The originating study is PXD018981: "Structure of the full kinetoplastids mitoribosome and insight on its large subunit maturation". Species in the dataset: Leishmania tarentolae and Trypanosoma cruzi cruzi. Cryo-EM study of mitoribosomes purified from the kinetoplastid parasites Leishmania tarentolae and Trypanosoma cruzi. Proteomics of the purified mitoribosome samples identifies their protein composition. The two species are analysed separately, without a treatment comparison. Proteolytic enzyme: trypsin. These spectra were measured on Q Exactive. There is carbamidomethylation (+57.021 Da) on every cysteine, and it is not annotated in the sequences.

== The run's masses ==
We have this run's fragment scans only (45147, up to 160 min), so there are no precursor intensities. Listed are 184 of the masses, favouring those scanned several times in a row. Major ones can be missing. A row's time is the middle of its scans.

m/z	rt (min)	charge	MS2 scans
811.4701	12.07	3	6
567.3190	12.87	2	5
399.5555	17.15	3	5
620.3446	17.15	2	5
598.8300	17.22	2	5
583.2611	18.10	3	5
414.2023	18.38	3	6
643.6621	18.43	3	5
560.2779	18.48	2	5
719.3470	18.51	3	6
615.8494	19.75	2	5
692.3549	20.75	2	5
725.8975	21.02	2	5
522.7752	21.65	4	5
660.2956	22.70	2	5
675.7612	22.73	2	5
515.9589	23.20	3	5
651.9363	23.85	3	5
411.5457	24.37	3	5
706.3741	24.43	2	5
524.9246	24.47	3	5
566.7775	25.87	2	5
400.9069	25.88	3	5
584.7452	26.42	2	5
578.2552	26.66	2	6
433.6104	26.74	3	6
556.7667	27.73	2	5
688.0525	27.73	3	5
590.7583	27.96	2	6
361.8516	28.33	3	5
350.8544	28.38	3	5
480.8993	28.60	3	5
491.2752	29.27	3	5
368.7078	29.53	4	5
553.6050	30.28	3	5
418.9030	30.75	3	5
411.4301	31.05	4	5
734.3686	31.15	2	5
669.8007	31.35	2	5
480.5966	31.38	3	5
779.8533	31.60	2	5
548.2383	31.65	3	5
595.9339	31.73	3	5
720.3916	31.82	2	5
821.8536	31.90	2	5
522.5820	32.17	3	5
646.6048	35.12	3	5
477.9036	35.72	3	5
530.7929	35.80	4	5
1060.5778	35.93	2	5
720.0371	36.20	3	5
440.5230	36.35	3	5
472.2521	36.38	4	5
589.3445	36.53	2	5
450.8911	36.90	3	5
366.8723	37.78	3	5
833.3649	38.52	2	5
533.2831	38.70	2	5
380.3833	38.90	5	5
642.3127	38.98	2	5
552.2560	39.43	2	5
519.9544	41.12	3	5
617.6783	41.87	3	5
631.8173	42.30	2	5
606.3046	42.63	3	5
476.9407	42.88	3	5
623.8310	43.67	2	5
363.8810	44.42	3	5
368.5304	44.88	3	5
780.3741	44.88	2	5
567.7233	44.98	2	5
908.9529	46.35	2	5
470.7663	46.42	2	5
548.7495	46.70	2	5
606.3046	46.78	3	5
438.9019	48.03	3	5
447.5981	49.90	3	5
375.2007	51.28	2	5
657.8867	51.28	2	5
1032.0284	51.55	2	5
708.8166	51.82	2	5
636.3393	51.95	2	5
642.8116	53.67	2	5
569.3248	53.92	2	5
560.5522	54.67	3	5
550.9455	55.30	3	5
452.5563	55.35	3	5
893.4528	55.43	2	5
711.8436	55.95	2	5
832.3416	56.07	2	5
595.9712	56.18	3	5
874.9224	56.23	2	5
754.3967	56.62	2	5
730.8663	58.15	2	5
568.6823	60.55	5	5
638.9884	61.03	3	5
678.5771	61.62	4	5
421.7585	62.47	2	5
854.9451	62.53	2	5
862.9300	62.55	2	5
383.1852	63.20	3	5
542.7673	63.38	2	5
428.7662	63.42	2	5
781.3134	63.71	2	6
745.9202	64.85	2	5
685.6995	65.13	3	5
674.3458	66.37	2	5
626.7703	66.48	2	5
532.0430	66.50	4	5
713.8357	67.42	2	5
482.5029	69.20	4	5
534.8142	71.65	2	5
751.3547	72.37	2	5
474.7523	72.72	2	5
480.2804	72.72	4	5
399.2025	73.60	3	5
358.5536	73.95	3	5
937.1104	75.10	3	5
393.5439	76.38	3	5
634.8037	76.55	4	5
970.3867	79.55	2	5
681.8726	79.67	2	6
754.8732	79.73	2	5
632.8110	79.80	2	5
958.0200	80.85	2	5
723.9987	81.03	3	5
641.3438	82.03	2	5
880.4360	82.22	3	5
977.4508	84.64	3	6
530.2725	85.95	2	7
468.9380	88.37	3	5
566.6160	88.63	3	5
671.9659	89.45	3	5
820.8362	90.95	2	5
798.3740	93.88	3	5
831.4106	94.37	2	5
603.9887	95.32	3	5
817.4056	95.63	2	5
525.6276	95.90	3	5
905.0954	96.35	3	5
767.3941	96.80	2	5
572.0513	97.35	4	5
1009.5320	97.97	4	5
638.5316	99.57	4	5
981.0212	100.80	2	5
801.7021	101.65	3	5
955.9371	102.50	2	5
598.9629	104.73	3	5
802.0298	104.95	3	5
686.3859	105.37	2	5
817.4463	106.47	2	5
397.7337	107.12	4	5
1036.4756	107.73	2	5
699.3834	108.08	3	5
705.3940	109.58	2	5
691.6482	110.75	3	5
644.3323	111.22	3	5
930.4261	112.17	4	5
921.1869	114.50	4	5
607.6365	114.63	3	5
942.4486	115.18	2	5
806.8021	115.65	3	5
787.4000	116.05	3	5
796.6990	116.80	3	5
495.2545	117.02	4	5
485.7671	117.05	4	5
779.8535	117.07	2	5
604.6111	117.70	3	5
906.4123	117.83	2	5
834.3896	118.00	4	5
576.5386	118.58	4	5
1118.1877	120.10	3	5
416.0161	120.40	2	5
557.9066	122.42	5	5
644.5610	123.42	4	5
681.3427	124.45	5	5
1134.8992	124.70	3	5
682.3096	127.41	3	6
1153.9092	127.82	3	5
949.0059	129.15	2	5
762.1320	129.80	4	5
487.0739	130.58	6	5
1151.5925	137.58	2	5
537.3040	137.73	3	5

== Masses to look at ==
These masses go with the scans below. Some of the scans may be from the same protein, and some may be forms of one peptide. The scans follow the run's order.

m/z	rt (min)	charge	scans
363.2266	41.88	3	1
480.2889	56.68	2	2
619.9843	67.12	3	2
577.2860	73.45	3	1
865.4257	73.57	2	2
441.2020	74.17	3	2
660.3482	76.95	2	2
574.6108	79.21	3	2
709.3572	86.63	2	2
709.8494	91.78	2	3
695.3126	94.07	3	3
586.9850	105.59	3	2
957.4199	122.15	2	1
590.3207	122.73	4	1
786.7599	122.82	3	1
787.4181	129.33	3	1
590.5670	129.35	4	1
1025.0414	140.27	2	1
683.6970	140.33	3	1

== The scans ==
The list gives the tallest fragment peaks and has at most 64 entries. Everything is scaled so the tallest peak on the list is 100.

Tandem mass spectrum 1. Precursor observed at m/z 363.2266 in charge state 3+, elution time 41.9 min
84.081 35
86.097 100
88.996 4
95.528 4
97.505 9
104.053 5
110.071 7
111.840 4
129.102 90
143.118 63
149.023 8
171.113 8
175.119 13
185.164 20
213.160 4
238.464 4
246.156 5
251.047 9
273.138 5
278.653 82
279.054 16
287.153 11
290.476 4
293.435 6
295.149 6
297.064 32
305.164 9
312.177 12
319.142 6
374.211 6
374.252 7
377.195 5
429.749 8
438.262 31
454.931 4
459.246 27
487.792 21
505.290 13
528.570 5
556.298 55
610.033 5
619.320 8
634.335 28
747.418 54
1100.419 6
Peptide matches:
1) LVKLEMARK: 98%
Marked peaks: imm. K-NH3 (84.08), imm. L/I (86.10), imm. M (104.05), y1-H2O (129.10), a2 (185.16), b2 (213.16), y6++ (374.21), y3 (374.25), y7-NH3++ (429.75), y7++ (438.26), y8++ (487.79), y4 (505.29), y5 (634.34), y6 (747.42)

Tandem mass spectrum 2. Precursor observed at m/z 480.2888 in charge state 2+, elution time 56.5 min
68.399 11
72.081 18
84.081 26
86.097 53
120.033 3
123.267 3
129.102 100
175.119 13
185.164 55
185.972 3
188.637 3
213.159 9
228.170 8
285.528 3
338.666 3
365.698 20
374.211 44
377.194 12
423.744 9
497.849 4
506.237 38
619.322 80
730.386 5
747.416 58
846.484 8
Against scan 1, this peptide measures about 128.09 Da lighter. Shared peaks include that scan's b2. Shifted by that mass, divided by the ion's charge: scan 1's y4 to 377.19 (y3 here), y5 to 506.24 (y4 here), y6 to 619.32 (y5 here), y7++ to 374.21 (y6++ here), y8++ to 423.74 (y7++ here).
Peptide matches:
1) LVKLEMAR: 99%
Marked peaks: imm. V (72.08), imm. K-NH3 (84.08), imm. L/I (86.10), y1 (175.12), a2 (185.16), b2 (213.16), internal VK (228.17), y6-NH3++ (365.70), y6++ (374.21), y3 (377.19), y7++ (423.74), y4 (506.24), y5 (619.32), y6-NH3 (730.39), y6 (747.42), y7 (846.48)

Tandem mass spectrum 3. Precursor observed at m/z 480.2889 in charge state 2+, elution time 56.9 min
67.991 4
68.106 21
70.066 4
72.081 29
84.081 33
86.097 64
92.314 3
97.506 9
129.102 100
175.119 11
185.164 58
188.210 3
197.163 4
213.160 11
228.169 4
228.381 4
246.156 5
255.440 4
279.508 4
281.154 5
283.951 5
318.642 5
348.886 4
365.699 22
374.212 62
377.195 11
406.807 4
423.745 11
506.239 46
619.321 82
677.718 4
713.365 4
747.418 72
Same precursor as scan 2 and at about the same time. Recurring here: that scan's b2, y1, y3, y4, y5, y6, y6++ and y7++.
Peptide matches:
1) LVKLEMAR: 99%
Marked peaks: imm. V (72.08), imm. K-NH3 (84.08), imm. L/I (86.10), y1 (175.12), a2 (185.16), b2 (213.16), internal VK (228.17), y2 (246.16), y6-NH3++ (365.70), y6++ (374.21), y3 (377.20), y7++ (423.75), y4 (506.24), y5 (619.32), y6 (747.42)

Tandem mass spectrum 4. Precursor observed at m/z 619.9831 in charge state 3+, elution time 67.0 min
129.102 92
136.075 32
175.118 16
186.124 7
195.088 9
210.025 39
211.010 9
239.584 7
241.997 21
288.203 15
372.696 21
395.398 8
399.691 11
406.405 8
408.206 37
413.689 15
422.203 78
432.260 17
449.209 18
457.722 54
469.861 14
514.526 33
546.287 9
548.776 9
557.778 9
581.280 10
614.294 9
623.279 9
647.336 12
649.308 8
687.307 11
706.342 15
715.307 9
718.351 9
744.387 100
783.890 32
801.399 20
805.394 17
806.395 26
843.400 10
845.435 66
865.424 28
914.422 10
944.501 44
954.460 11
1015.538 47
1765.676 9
Peptide matches:
1) KYIEDGHAVTPTEELR: 99%
Marked peaks: imm. Y (136.08), y1 (175.12), internal GH (195.09), y2 (288.20), y6++ (372.70), b7-NH3++ (413.69), b7++ (422.20), b8-NH3++ (449.21), b8++ (457.72), y4 (546.29), b10-H2O++ (548.78), b10++ (557.78), y5 (647.34), b6 (706.34), y13-H2O++ (718.35), y6 (744.39), y14++ (783.89), b7 (843.40), y7 (845.44), y15++ (865.42), y8 (944.50), y9 (1015.54)

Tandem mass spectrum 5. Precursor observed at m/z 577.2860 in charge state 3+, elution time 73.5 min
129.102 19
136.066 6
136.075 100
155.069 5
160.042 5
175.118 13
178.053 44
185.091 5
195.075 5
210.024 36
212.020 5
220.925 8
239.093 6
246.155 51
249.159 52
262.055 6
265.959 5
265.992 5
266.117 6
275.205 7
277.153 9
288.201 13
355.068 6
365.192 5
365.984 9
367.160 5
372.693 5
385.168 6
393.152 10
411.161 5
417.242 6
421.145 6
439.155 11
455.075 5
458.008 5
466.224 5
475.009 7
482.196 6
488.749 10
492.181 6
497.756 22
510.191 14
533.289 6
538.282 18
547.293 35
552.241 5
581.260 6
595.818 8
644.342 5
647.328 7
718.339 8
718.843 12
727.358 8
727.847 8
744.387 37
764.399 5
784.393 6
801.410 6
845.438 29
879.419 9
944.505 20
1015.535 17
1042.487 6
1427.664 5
Against scan 4, the neutral mass is about 128.09 Da lighter. The peaks in common include scan 4's y1, y2, y5, y6, y6++, y7, y8 and y9.
Peptide matches:
1) YIEDGHAVTPTEELR: 99%
Marked peaks: imm. Y (136.08), y1 (175.12), a2 (249.16), b2 (277.15), y2 (288.20), internal GHAV (365.19), y6++ (372.69), y3 (417.24), internal EDGH (439.16), y5 (647.33), y13-H2O++ (718.34), y13-NH3++ (718.84), y13++ (727.36), y6 (744.39), y7 (845.44), y8 (944.51), y9 (1015.54)

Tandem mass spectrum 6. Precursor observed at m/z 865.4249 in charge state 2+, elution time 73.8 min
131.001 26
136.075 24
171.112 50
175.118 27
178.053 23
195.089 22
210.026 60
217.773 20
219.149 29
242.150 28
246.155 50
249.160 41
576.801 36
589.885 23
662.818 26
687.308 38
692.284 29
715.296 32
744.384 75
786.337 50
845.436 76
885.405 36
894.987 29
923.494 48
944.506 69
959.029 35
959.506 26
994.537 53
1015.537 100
Same neutral mass as scan 5, in a different charge state and at about the same time. Shared peaks include scan 5's y1, y6, y7, y8 and y9.
Peptide matches:
1) YIEDGHAVTPTEELR: 99%
Marked peaks: imm. Y (136.08), internal AV (171.11), y1 (175.12), a2 (249.16), y10++ (576.80), a6 (687.31), b6 (715.30), y6 (744.38), b7 (786.34), y7 (845.44), b8 (885.41), y8 (944.51), y9 (1015.54)

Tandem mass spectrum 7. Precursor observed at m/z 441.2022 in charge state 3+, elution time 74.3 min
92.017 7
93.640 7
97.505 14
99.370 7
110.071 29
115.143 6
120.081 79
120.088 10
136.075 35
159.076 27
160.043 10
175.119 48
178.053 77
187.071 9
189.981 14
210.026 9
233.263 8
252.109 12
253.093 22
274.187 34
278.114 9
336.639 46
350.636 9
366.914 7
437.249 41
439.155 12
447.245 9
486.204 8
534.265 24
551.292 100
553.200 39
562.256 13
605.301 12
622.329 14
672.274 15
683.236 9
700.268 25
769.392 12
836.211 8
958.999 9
Peptide matches:
1) DADHNFANYVR: 99%
Marked peaks: imm. H (110.07), imm. F (120.08), imm. Y (136.08), a2 (159.08), y1 (175.12), b2 (187.07), internal HN (252.11), internal DH (253.09), y2 (274.19), internal NY (278.11), b6++ (350.64), y3 (437.25), b4 (439.16), y4-NH3 (534.27), y4 (551.29), b5 (553.20), y5-NH3 (605.30), y5 (622.33), a6 (672.27), b6-NH3 (683.24), b6 (700.27), y6 (769.39)

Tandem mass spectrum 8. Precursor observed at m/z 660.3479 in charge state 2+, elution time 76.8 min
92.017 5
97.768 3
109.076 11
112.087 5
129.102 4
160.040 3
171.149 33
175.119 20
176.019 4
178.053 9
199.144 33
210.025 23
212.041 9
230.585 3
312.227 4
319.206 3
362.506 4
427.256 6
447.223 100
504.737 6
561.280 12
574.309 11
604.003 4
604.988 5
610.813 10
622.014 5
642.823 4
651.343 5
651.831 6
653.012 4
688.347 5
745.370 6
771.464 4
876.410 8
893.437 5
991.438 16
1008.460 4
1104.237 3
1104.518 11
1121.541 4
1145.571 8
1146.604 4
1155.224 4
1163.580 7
Peptide matches:
1) VVLDMGNPYRR: 99%
Marked peaks: imm. R-NH3 (112.09), a2 (171.15), y1 (175.12), b2 (199.14), b3 (312.23), b4 (427.26), y7++ (447.22), y8++ (504.74), y9++ (561.28), y4-NH3 (574.31), y10++ (610.81), precursor-H2O++ (651.34), precursor-NH3++ (651.83), y5-NH3 (688.35), y6-NH3 (745.37), y7-NH3 (876.41), y7 (893.44), y8-NH3 (991.44), y8 (1008.46), y9-NH3 (1104.52), y9 (1121.54), b10 (1145.57)

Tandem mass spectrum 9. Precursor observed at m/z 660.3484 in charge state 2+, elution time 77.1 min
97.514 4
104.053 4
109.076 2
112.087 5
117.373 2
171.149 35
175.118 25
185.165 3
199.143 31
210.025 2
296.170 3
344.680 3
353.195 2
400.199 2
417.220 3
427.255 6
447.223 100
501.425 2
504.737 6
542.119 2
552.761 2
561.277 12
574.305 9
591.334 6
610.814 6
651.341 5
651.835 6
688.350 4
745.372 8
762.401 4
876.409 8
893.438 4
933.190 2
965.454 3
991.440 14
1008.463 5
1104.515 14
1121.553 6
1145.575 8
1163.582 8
Same precursor as scan 8 and at about the same time. Recurring here: scan 8's y1, y7, y7++, y8, y8++, y9, y9++ and y10++.
Peptide matches:
1) VVLDMGNPYRR: 99%
Marked peaks: imm. M (104.05), imm. R-NH3 (112.09), a2 (171.15), y1 (175.12), b2 (199.14), y5-NH3++ (344.68), y5++ (353.20), internal PYR (417.22), b4 (427.26), y7++ (447.22), y8++ (504.74), y9-NH3++ (552.76), y9++ (561.28), y4-NH3 (574.31), y4 (591.33), y10++ (610.81), precursor-H2O++ (651.34), precursor-NH3++ (651.84), y5-NH3 (688.35), y6-NH3 (745.37), y6 (762.40), y7-NH3 (876.41), y7 (893.44), y8-NH3 (991.44), y8 (1008.46), y9-NH3 (1104.52), y9 (1121.55), b10 (1145.58)

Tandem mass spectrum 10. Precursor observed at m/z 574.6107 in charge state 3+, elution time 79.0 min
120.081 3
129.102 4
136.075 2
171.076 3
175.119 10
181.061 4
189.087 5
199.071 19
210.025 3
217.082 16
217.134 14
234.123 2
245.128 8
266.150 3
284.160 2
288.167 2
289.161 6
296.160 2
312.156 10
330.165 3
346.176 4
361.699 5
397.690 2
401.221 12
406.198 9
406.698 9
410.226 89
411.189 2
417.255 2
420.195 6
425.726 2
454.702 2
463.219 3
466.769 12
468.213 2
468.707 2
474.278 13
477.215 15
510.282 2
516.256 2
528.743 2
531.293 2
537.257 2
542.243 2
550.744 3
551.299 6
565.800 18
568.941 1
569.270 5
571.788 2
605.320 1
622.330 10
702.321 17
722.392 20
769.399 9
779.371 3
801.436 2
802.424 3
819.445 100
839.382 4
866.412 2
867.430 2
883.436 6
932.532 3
Against scan 7, the neutral mass is about 400.23 Da heavier. Shared peaks include scan 7's y1, y4, y5 and y6. Shifted by that mass, divided by the ion's charge: scan 7's b4 to 839.38 (b7 here), b6++ to 550.74 (b9++ here).
Peptide matches:
1) MLRDADHNFANYVR: 99%
Marked peaks: imm. F (120.08), imm. Y (136.08), y1 (175.12), a2 (217.13), b2 (245.13), b7-H2O++ (411.19), b7++ (420.20), b8-H2O++ (468.21), b8-NH3++ (468.71), b8++ (477.22), b4 (516.26), b9-NH3++ (542.24), b9++ (550.74), y4 (551.30), precursor-NH3+++ (568.94), y5 (622.33), b6 (702.32), y6 (769.40), b7 (839.38), y7-NH3 (866.41), y7 (883.44)

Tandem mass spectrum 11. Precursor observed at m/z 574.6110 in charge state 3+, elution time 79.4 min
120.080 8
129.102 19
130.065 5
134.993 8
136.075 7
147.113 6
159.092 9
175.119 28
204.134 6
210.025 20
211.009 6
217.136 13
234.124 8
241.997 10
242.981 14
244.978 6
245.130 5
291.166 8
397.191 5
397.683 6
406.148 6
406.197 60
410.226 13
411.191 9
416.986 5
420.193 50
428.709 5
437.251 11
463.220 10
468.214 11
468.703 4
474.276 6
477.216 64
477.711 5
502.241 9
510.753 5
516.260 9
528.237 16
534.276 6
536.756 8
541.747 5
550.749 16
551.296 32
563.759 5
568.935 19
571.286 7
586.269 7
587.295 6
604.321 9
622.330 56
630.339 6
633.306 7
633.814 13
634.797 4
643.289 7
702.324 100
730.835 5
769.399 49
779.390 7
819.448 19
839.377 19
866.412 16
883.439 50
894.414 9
The same precursor as scan 10 and at about the same time. Shared peaks include that scan's b7++, b8++, b9++, y1, y4, y5, y6 and y7.
Peptide matches:
1) MLRDADHNFANYVR: 99%
Marked peaks: imm. F (120.08), imm. Y (136.08), y1 (175.12), a2 (217.14), b2 (245.13), b7-H2O++ (411.19), b7++ (420.19), y3 (437.25), b8-H2O++ (468.21), b8-NH3++ (468.70), b8++ (477.22), y8-NH3++ (502.24), y8++ (510.75), b4 (516.26), b9-H2O++ (541.75), b9++ (550.75), y4 (551.30), precursor-NH3+++ (568.94), b10++ (586.27), b5 (587.30), y5 (622.33), b11++ (643.29), b6 (702.32), y12-NH3++ (730.84), y6 (769.40), b7 (839.38), y7-NH3 (866.41), y7 (883.44)

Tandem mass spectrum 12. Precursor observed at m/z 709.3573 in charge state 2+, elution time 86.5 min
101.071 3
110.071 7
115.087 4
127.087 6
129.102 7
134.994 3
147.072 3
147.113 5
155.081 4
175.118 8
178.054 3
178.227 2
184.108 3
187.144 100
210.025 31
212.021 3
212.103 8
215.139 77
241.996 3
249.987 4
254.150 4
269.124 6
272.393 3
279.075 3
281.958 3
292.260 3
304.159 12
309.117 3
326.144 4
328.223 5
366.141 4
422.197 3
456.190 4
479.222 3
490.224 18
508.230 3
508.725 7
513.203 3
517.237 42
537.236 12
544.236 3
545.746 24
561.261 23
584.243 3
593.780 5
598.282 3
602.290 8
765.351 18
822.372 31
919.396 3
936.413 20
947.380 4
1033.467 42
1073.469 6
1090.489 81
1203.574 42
Peptide matches:
1) TILGPNGGFAGEER: 99%
Marked peaks: internal GP-CO (127.09), internal GP (155.08), y1 (175.12), internal PN-CO (184.11), a2 (187.14), internal PN (212.10), b2 (215.14), internal GPN (269.12), y2 (304.16), internal GPNG (326.14), b3 (328.22), y4 (490.22), y10-H2O++ (508.23), y10-NH3++ (508.73), y10++ (517.24), y11-NH3++ (537.24), y5-NH3 (544.24), y11++ (545.75), y5 (561.26), y12-NH3++ (593.78), y12++ (602.29), y7 (765.35), y8 (822.37), y9-NH3 (919.40), y9 (936.41), y10 (1033.47), y11-NH3 (1073.47), y11 (1090.49), y12 (1203.57)

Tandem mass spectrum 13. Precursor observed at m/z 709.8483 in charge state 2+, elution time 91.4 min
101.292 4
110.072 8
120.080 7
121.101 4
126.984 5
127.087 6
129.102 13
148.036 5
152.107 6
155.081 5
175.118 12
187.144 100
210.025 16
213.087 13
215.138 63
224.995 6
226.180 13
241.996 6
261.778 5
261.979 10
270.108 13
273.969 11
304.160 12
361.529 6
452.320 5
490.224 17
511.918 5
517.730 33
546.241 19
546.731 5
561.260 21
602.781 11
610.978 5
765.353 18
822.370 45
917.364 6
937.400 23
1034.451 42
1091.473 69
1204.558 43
Relative to scan 12, this peptide measures about 0.98 Da heavier. Recurring here: scan 12's b2, y1, y2, y4, y5, y7 and y8. Moved by the same mass, divided by the ion's charge: that scan's y9 to 937.40, y10 to 1034.45, y10++ to 517.73, y11 to 1091.47, y11++ to 546.24.
Peptide matches:
1) TILGPN(deam)GGFAGEER: 99%
Marked peaks: imm. F (120.08), internal GP-CO (127.09), internal GP (155.08), y1 (175.12), a2 (187.14), internal PN(deam) (213.09), b2 (215.14), internal GPN(deam) (270.11), y2 (304.16), y4 (490.22), y10++ (517.73), y11++ (546.24), y5 (561.26), y12++ (602.78), y7 (765.35), y8 (822.37), y9 (937.40), y10 (1034.45), y11 (1091.47), y12 (1204.56)

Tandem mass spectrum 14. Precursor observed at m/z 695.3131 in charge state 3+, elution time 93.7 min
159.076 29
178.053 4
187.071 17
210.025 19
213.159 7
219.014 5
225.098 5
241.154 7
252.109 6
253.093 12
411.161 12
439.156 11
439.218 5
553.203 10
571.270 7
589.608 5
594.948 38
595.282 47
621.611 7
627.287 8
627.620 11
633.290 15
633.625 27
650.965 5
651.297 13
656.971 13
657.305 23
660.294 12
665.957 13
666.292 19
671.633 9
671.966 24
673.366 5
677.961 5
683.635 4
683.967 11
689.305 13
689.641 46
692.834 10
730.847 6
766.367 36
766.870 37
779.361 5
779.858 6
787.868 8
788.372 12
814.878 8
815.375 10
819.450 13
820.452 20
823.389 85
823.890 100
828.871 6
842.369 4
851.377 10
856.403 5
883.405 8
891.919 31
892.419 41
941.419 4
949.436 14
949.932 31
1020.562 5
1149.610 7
Compared with scan 7, the neutral mass is about 762.33 Da heavier. Recurring here: scan 7's b2, b4 and b5.
Peptide matches:
1) DADHNFANYVRREEYNA: 90%
Marked peaks: a2 (159.08), b2 (187.07), a4 (411.16), b4 (439.16), b5 (553.20), y14+++ (594.95), y14+++ iso1 (595.28), y15+++ (633.29), y15+++ iso1 (633.63), y16+++ (656.97), y16+++ iso1 (657.31), precursor-H2O+++ (689.31), precursor-NH3+++ (689.64), y11++ (692.83), y12++ (766.37), y12++ iso1 (766.87), y13-NH3++ (814.88), y13-NH3++ iso1 (815.38), y13++ (823.39), y13++ iso1 (823.89), y14-NH3++ (883.41), y14++ (891.92), y14++ iso1 (892.42), y15++ (949.44), y15++ iso1 (949.93)

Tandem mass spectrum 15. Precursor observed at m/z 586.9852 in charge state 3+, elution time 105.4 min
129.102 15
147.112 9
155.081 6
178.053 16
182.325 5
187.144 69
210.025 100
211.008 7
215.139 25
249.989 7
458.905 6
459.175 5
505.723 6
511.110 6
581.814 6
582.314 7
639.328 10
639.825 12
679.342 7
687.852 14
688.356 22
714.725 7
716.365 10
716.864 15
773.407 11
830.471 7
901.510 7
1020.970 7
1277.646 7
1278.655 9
Relative to scan 13, this peptide measures about 340.25 Da heavier. Recurring here: that scan's b2. Shifted by that mass, divided by the ion's charge: scan 13's y4 to 830.47 (y7 here), y5 to 901.51 (y8 here), y9 to 1277.65 (y12 here), y10++ to 687.85 (y13++ here), y11++ to 716.37 (y14++ here).
Peptide matches:
1) TILGPN(deam)GGFAGEERLVK: 98%
Marked peaks: y1-H2O (129.10), y1 (147.11), a2 (187.14), b2 (215.14), y11++ (581.81), y11++ iso1 (582.31), y12++ (639.33), y12++ iso1 (639.83), y13-NH3++ (679.34), y13++ (687.85), y13++ iso1 (688.36), y14++ (716.37), y14++ iso1 (716.86), y7 (830.47), y8 (901.51), y12 (1277.65), y12 iso1 (1278.66)

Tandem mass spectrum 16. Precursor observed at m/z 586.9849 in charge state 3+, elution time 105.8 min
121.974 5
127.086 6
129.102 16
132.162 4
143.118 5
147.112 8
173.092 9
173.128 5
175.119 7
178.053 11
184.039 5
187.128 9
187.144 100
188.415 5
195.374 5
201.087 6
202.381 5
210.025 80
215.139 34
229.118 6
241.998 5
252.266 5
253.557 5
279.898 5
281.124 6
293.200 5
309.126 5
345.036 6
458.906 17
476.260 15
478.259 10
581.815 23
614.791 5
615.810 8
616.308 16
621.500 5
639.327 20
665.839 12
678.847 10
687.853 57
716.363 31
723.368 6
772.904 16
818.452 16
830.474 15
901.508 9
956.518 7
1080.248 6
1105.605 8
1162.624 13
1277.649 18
The same precursor as scan 15 and at about the same time. The peaks in common include that scan's y1, y7, y8, y11++, y12, y12++, y13++ and y14++.
Peptide matches:
1) TILGPN(deam)GGFAGEERLVK: 99%
Marked peaks: y1-H2O (129.10), y1 (147.11), a2 (187.14), b2 (215.14), y11++ (581.82), y12++ (639.33), y13-H2O++ (678.85), y13++ (687.85), y14++ (716.36), y15++ (772.90), y7 (830.47), y8 (901.51), y10 (1105.61), y11 (1162.62), y12 (1277.65)

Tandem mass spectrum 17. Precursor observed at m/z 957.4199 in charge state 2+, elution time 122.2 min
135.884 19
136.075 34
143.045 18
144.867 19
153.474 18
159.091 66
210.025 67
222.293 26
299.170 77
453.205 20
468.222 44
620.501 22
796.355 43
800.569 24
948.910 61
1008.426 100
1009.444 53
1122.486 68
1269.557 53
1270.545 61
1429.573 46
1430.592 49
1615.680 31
Peptide matches:
1) QGLWCFNPDTNQYDR: 99%
Marked peaks: imm. Y (136.08), imm. W (159.09), b3 (299.17), y3 (453.21), b4-NH3 (468.22), y6 (796.36), precursor-NH3++ (948.91), y8 (1008.43), y9 (1122.49), y10 (1269.56), y11 (1429.57), y12 (1615.68)

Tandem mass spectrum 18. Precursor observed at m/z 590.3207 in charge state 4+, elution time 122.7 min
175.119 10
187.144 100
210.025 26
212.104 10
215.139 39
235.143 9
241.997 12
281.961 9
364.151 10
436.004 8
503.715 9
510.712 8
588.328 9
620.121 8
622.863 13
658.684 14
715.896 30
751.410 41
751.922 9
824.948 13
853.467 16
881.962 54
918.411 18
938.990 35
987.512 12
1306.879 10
Compared with scan 12, the neutral mass is about 940.55 Da heavier. Shared peaks include scan 12's b2 and y1. Moved by the same mass, divided by the ion's charge: that scan's y10++ to 987.51 (y18++ here).
Peptide matches:
1) TILGPNGGFAGEERLVKLEMAR: 90%
Marked peaks: y1 (175.12), a2 (187.14), internal PN (212.10), b2 (215.14), y10++ (622.86), y18+++ (658.68), y12++ (715.90), y13++ (751.41), y14++ (824.95), y15++ (853.47), y16++ (881.96), y17++ (938.99), y18++ (987.51)

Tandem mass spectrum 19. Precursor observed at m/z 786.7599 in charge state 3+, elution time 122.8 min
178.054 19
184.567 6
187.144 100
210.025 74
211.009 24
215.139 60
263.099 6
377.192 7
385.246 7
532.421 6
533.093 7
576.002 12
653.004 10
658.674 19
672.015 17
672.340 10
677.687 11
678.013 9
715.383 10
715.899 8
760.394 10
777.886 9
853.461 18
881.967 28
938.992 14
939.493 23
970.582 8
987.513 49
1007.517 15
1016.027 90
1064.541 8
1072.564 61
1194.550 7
Same neutral mass as scan 18, in a different charge state and at about the same time. Shared peaks include that scan's b2, y12++, y15++, y16++, y17++ and y18++.
Peptide matches:
1) TILGPNGGFAGEERLVKLEMAR: 90%
Marked peaks: a2 (187.14), b2 (215.14), y3 (377.19), b4 (385.25), y19+++ (677.69), y20+++ (715.38), y12++ (715.90), y15++ (853.46), y16++ (881.97), y17++ (938.99), y17++ iso1 (939.49), y18++ (987.51), y19-NH3++ (1007.52), y19++ (1016.03), y20++ (1072.56)

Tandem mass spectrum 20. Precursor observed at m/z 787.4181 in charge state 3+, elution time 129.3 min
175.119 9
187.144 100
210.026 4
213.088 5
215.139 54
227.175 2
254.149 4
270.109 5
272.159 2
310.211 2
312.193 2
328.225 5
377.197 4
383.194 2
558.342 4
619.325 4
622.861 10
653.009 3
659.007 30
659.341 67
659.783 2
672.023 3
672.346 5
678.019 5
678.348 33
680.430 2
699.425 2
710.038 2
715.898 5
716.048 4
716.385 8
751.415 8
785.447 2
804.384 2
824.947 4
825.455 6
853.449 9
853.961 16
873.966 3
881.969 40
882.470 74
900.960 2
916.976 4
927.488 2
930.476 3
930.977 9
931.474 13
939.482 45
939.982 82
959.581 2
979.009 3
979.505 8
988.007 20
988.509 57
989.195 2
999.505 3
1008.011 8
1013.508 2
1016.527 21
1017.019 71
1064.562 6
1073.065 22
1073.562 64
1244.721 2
Peptide matches:
1) TILGPN(deam)GGFAGEERLVKLEMAR picked at isotope +1: 90%
Marked peaks: y1 (175.12), a2 (187.14), internal PN(deam) (213.09), b2 (215.14), internal IL (227.18), internal GPN(deam) (270.11), b3-H2O (310.21), b3 (328.23), y3 (377.20), internal LGPN(deam) (383.19), y9++ (558.34), y5 (619.33), y10++ (622.86), y19+++ (678.02), y19+++ iso1 (678.35), y12++ (715.90), y13++ (751.42), y14++ (824.95), y14++ iso1 (825.46), y15++ (853.45), y16++ (881.97), y16++ iso1 (882.47), y17-H2O++ (930.48), y17-NH3++ (930.98), y17-NH3++ iso1 (931.47), y17++ (939.48), y17++ iso1 (939.98), y8 (959.58), y18-H2O++ (979.01), y18-NH3++ (979.51), y18++ (988.01), y18++ iso1 (988.51), y19-NH3++ (1008.01), y19++ (1016.53), y20-NH3++ (1064.56), y20++ (1073.07), y20++ iso1 (1073.56), y10 (1244.72)

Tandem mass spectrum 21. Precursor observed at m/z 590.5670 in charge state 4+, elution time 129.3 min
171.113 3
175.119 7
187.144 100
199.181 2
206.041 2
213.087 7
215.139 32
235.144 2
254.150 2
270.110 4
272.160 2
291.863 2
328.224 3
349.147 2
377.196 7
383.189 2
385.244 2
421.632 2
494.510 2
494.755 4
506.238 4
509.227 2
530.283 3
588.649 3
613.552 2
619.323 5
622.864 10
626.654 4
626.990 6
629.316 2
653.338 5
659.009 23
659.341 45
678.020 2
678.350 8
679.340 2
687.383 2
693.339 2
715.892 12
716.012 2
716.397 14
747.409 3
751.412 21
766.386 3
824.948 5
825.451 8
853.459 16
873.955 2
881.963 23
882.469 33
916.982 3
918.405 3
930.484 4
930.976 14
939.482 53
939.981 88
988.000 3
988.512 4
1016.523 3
Against scan 19, this peptide measures about 0.98 Da heavier. Recurring here: that scan's b2, b4, y3, y12++, y15++ and y16++. Moved by the same mass, divided by the ion's charge: scan 19's y17++ to 939.48, y18++ to 988.00, y19++ to 1016.52, y19+++ to 678.02.
Peptide matches:
1) TILGPN(deam)GGFAGEERLVKLEMAR: 98%
Marked peaks: internal LG (171.11), y1 (175.12), a2 (187.14), internal PN(deam) (213.09), b2 (215.14), internal GPN(deam) (270.11), b3 (328.22), y3 (377.20), b4 (385.24), y4 (506.24), y5 (619.32), y10++ (622.86), y17+++ (626.65), y17+++ iso1 (626.99), y18+++ (659.01), y18+++ iso1 (659.34), y19+++ (678.02), y11++ (687.38), y12++ (715.89), y12++ iso1 (716.40), y6 (747.41), y13++ (751.41), y14++ (824.95), y14++ iso1 (825.45), y15++ (853.46), y16++ (881.96), y16++ iso1 (882.47), y17-H2O++ (930.48), y17-NH3++ (930.98), y17++ (939.48), y17++ iso1 (939.98), y18++ (988.00), y19++ (1016.52)

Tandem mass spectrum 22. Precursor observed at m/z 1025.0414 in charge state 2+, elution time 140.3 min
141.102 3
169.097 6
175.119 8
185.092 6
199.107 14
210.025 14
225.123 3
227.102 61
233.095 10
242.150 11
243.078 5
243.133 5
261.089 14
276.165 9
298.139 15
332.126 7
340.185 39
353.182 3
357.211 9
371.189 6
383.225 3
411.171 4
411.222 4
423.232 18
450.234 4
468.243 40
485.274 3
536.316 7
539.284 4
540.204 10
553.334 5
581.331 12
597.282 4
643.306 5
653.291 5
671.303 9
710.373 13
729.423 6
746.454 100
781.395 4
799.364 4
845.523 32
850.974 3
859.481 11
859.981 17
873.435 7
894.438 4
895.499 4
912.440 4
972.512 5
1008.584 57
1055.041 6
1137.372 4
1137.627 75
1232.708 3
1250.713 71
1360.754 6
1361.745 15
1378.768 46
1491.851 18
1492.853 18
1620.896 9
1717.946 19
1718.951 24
Peptide matches:
1) EMAPELQLEYVPLLFTR: 99%
Marked peaks: internal AP-CO (141.10), internal AP (169.10), y1 (175.12), internal PE-CO (199.11), internal EL-H2O (225.12), internal PE (227.10), a2 (233.10), internal LQ (242.15), b2-H2O (243.08), internal EL (243.13), b2 (261.09), y2 (276.17), internal APE (298.14), b3 (332.13), internal PEL (340.19), internal ELQ-H2O (353.18), internal ELQ (371.19), b4-H2O (411.17), internal APEL (411.22), y3 (423.23), internal PELQ (468.24), y4 (536.32), internal PELQL (581.33), a6 (643.31), b6-H2O (653.29), b6 (671.30), internal PELQLE (710.37), y6-NH3 (729.42), y6 (746.45), b7 (799.36), y7 (845.52), y14++ (859.48), y14++ iso1 (859.98), b8-H2O (894.44), b8 (912.44), y8 (1008.58), y9 (1137.63), y10-H2O (1232.71), y10 (1250.71), y11-H2O (1360.75), y11-NH3 (1361.75), y11 (1378.77), y12 (1491.85), y12 iso1 (1492.85), y13 (1620.90), y14 (1717.95), y14 iso1 (1718.95)

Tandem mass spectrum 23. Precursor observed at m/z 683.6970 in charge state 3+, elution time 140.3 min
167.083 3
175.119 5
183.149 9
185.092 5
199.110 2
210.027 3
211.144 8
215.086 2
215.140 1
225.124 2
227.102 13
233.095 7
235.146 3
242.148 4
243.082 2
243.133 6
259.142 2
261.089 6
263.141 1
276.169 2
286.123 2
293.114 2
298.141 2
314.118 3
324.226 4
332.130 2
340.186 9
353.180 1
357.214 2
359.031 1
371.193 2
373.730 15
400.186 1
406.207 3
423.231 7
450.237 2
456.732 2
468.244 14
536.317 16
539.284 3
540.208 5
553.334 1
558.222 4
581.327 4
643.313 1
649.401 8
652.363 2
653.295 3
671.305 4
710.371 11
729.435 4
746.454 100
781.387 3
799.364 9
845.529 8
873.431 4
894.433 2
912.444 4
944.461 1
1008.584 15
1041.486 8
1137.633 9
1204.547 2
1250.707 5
The same neutral mass as scan 22, at another charge and at about the same time. The peaks in common include that scan's y2, y3, y4, y6, y7, y8, y9 and y10.
Peptide matches:
1) EMAPELQLEYVPLLFTR: 99%
Marked peaks: y1 (175.12), internal PL-CO (183.15), internal PL (211.14), internal EL-CO (215.14), internal EL-H2O (225.12), internal PE (227.10), a2 (233.10), internal YV-CO (235.15), internal LQ (242.15), b2-H2O (243.08), internal EL (243.13), y2-NH3 (259.14), b2 (261.09), internal YV (263.14), y2 (276.17), internal EY (293.11), internal APE (298.14), b3-H2O (314.12), internal PLL (324.23), b3 (332.13), internal PEL (340.19), internal ELQ-H2O (353.18), internal ELQ (371.19), y6++ (373.73), y3-NH3 (406.21), y3 (423.23), internal PELQ (468.24), y4 (536.32), b5-H2O (540.21), b5 (558.22), internal PELQL (581.33), a6 (643.31), y5 (649.40), b6-H2O (653.30), b6 (671.31), internal PELQLE (710.37), y6-NH3 (729.44), y6 (746.45), b7 (799.36), y7 (845.53), b8-H2O (894.43), b8 (912.44), y8 (1008.58), b9 (1041.49), y9 (1137.63), b10 (1204.55), y10 (1250.71)

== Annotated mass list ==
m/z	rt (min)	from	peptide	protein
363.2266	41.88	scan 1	LVKLEMARK	Uncharacterized protein (A0A2V2XA80)
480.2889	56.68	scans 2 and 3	LVKLEMAR	Uncharacterized protein (A0A2V2XA80)
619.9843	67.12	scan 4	KYIEDGHAVTPTEELR	Uncharacterized protein (A0A2V2XA80)
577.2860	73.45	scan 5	YIEDGHAVTPTEELR	Uncharacterized protein (A0A2V2XA80)
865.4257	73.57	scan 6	YIEDGHAVTPTEELR	Uncharacterized protein (A0A2V2XA80)
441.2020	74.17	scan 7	DADHNFANYVR	Uncharacterized protein (A0A2V2X490)
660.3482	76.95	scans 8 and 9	VVLDMGNPYRR	Uncharacterized protein (A0A2V2X490)
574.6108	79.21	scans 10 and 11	MLRDADHNFANYVR	Uncharacterized protein (A0A2V2X490)
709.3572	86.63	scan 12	TILGPNGGFAGEER	Uncharacterized protein (A0A2V2XA80)
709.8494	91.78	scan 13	TILGPN(deam)GGFAGEER	Uncharacterized protein (A0A2V2XA80)
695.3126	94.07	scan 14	DADHNFANYVRREEYNA	Uncharacterized protein (A0A2V2X490)
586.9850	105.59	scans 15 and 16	TILGPN(deam)GGFAGEERLVK	Uncharacterized protein (A0A2V2XA80)
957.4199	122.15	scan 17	QGLWCFNPDTNQYDR	Uncharacterized protein (A0A2V2XA80)
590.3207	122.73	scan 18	TILGPNGGFAGEERLVKLEMAR	Uncharacterized protein (A0A2V2XA80)
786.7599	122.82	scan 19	TILGPNGGFAGEERLVKLEMAR	Uncharacterized protein (A0A2V2XA80)
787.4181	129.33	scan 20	TILGPN(deam)GGFAGEERLVKLEMAR picked at isotope +1	Uncharacterized protein (A0A2V2XA80)
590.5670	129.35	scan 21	TILGPN(deam)GGFAGEERLVKLEMAR	Uncharacterized protein (A0A2V2XA80)
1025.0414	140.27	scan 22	EMAPELQLEYVPLLFTR	Uncharacterized protein (A0A2V2XA80)
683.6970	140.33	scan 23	EMAPELQLEYVPLLFTR	Uncharacterized protein (A0A2V2XA80)

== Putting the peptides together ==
- Scans 1, 2, 3, 4, 5, 6, 12, 13, 15, 16, 17, 18, 19, 20, 21, 22 and 23: 9 peptides of Uncharacterized protein (C3747_28g57, A0A2V2XA80, Trypanosoma cruzi). These scans cover residues 10-79 of its 205 residues.
- Scans 7, 8, 9, 10, 11 and 14: 4 peptides of Uncharacterized protein (C3747_28g79, A0A2V2X490, Trypanosoma cruzi). These scans cover residues 386-396 and 404-423 of its 423 residues.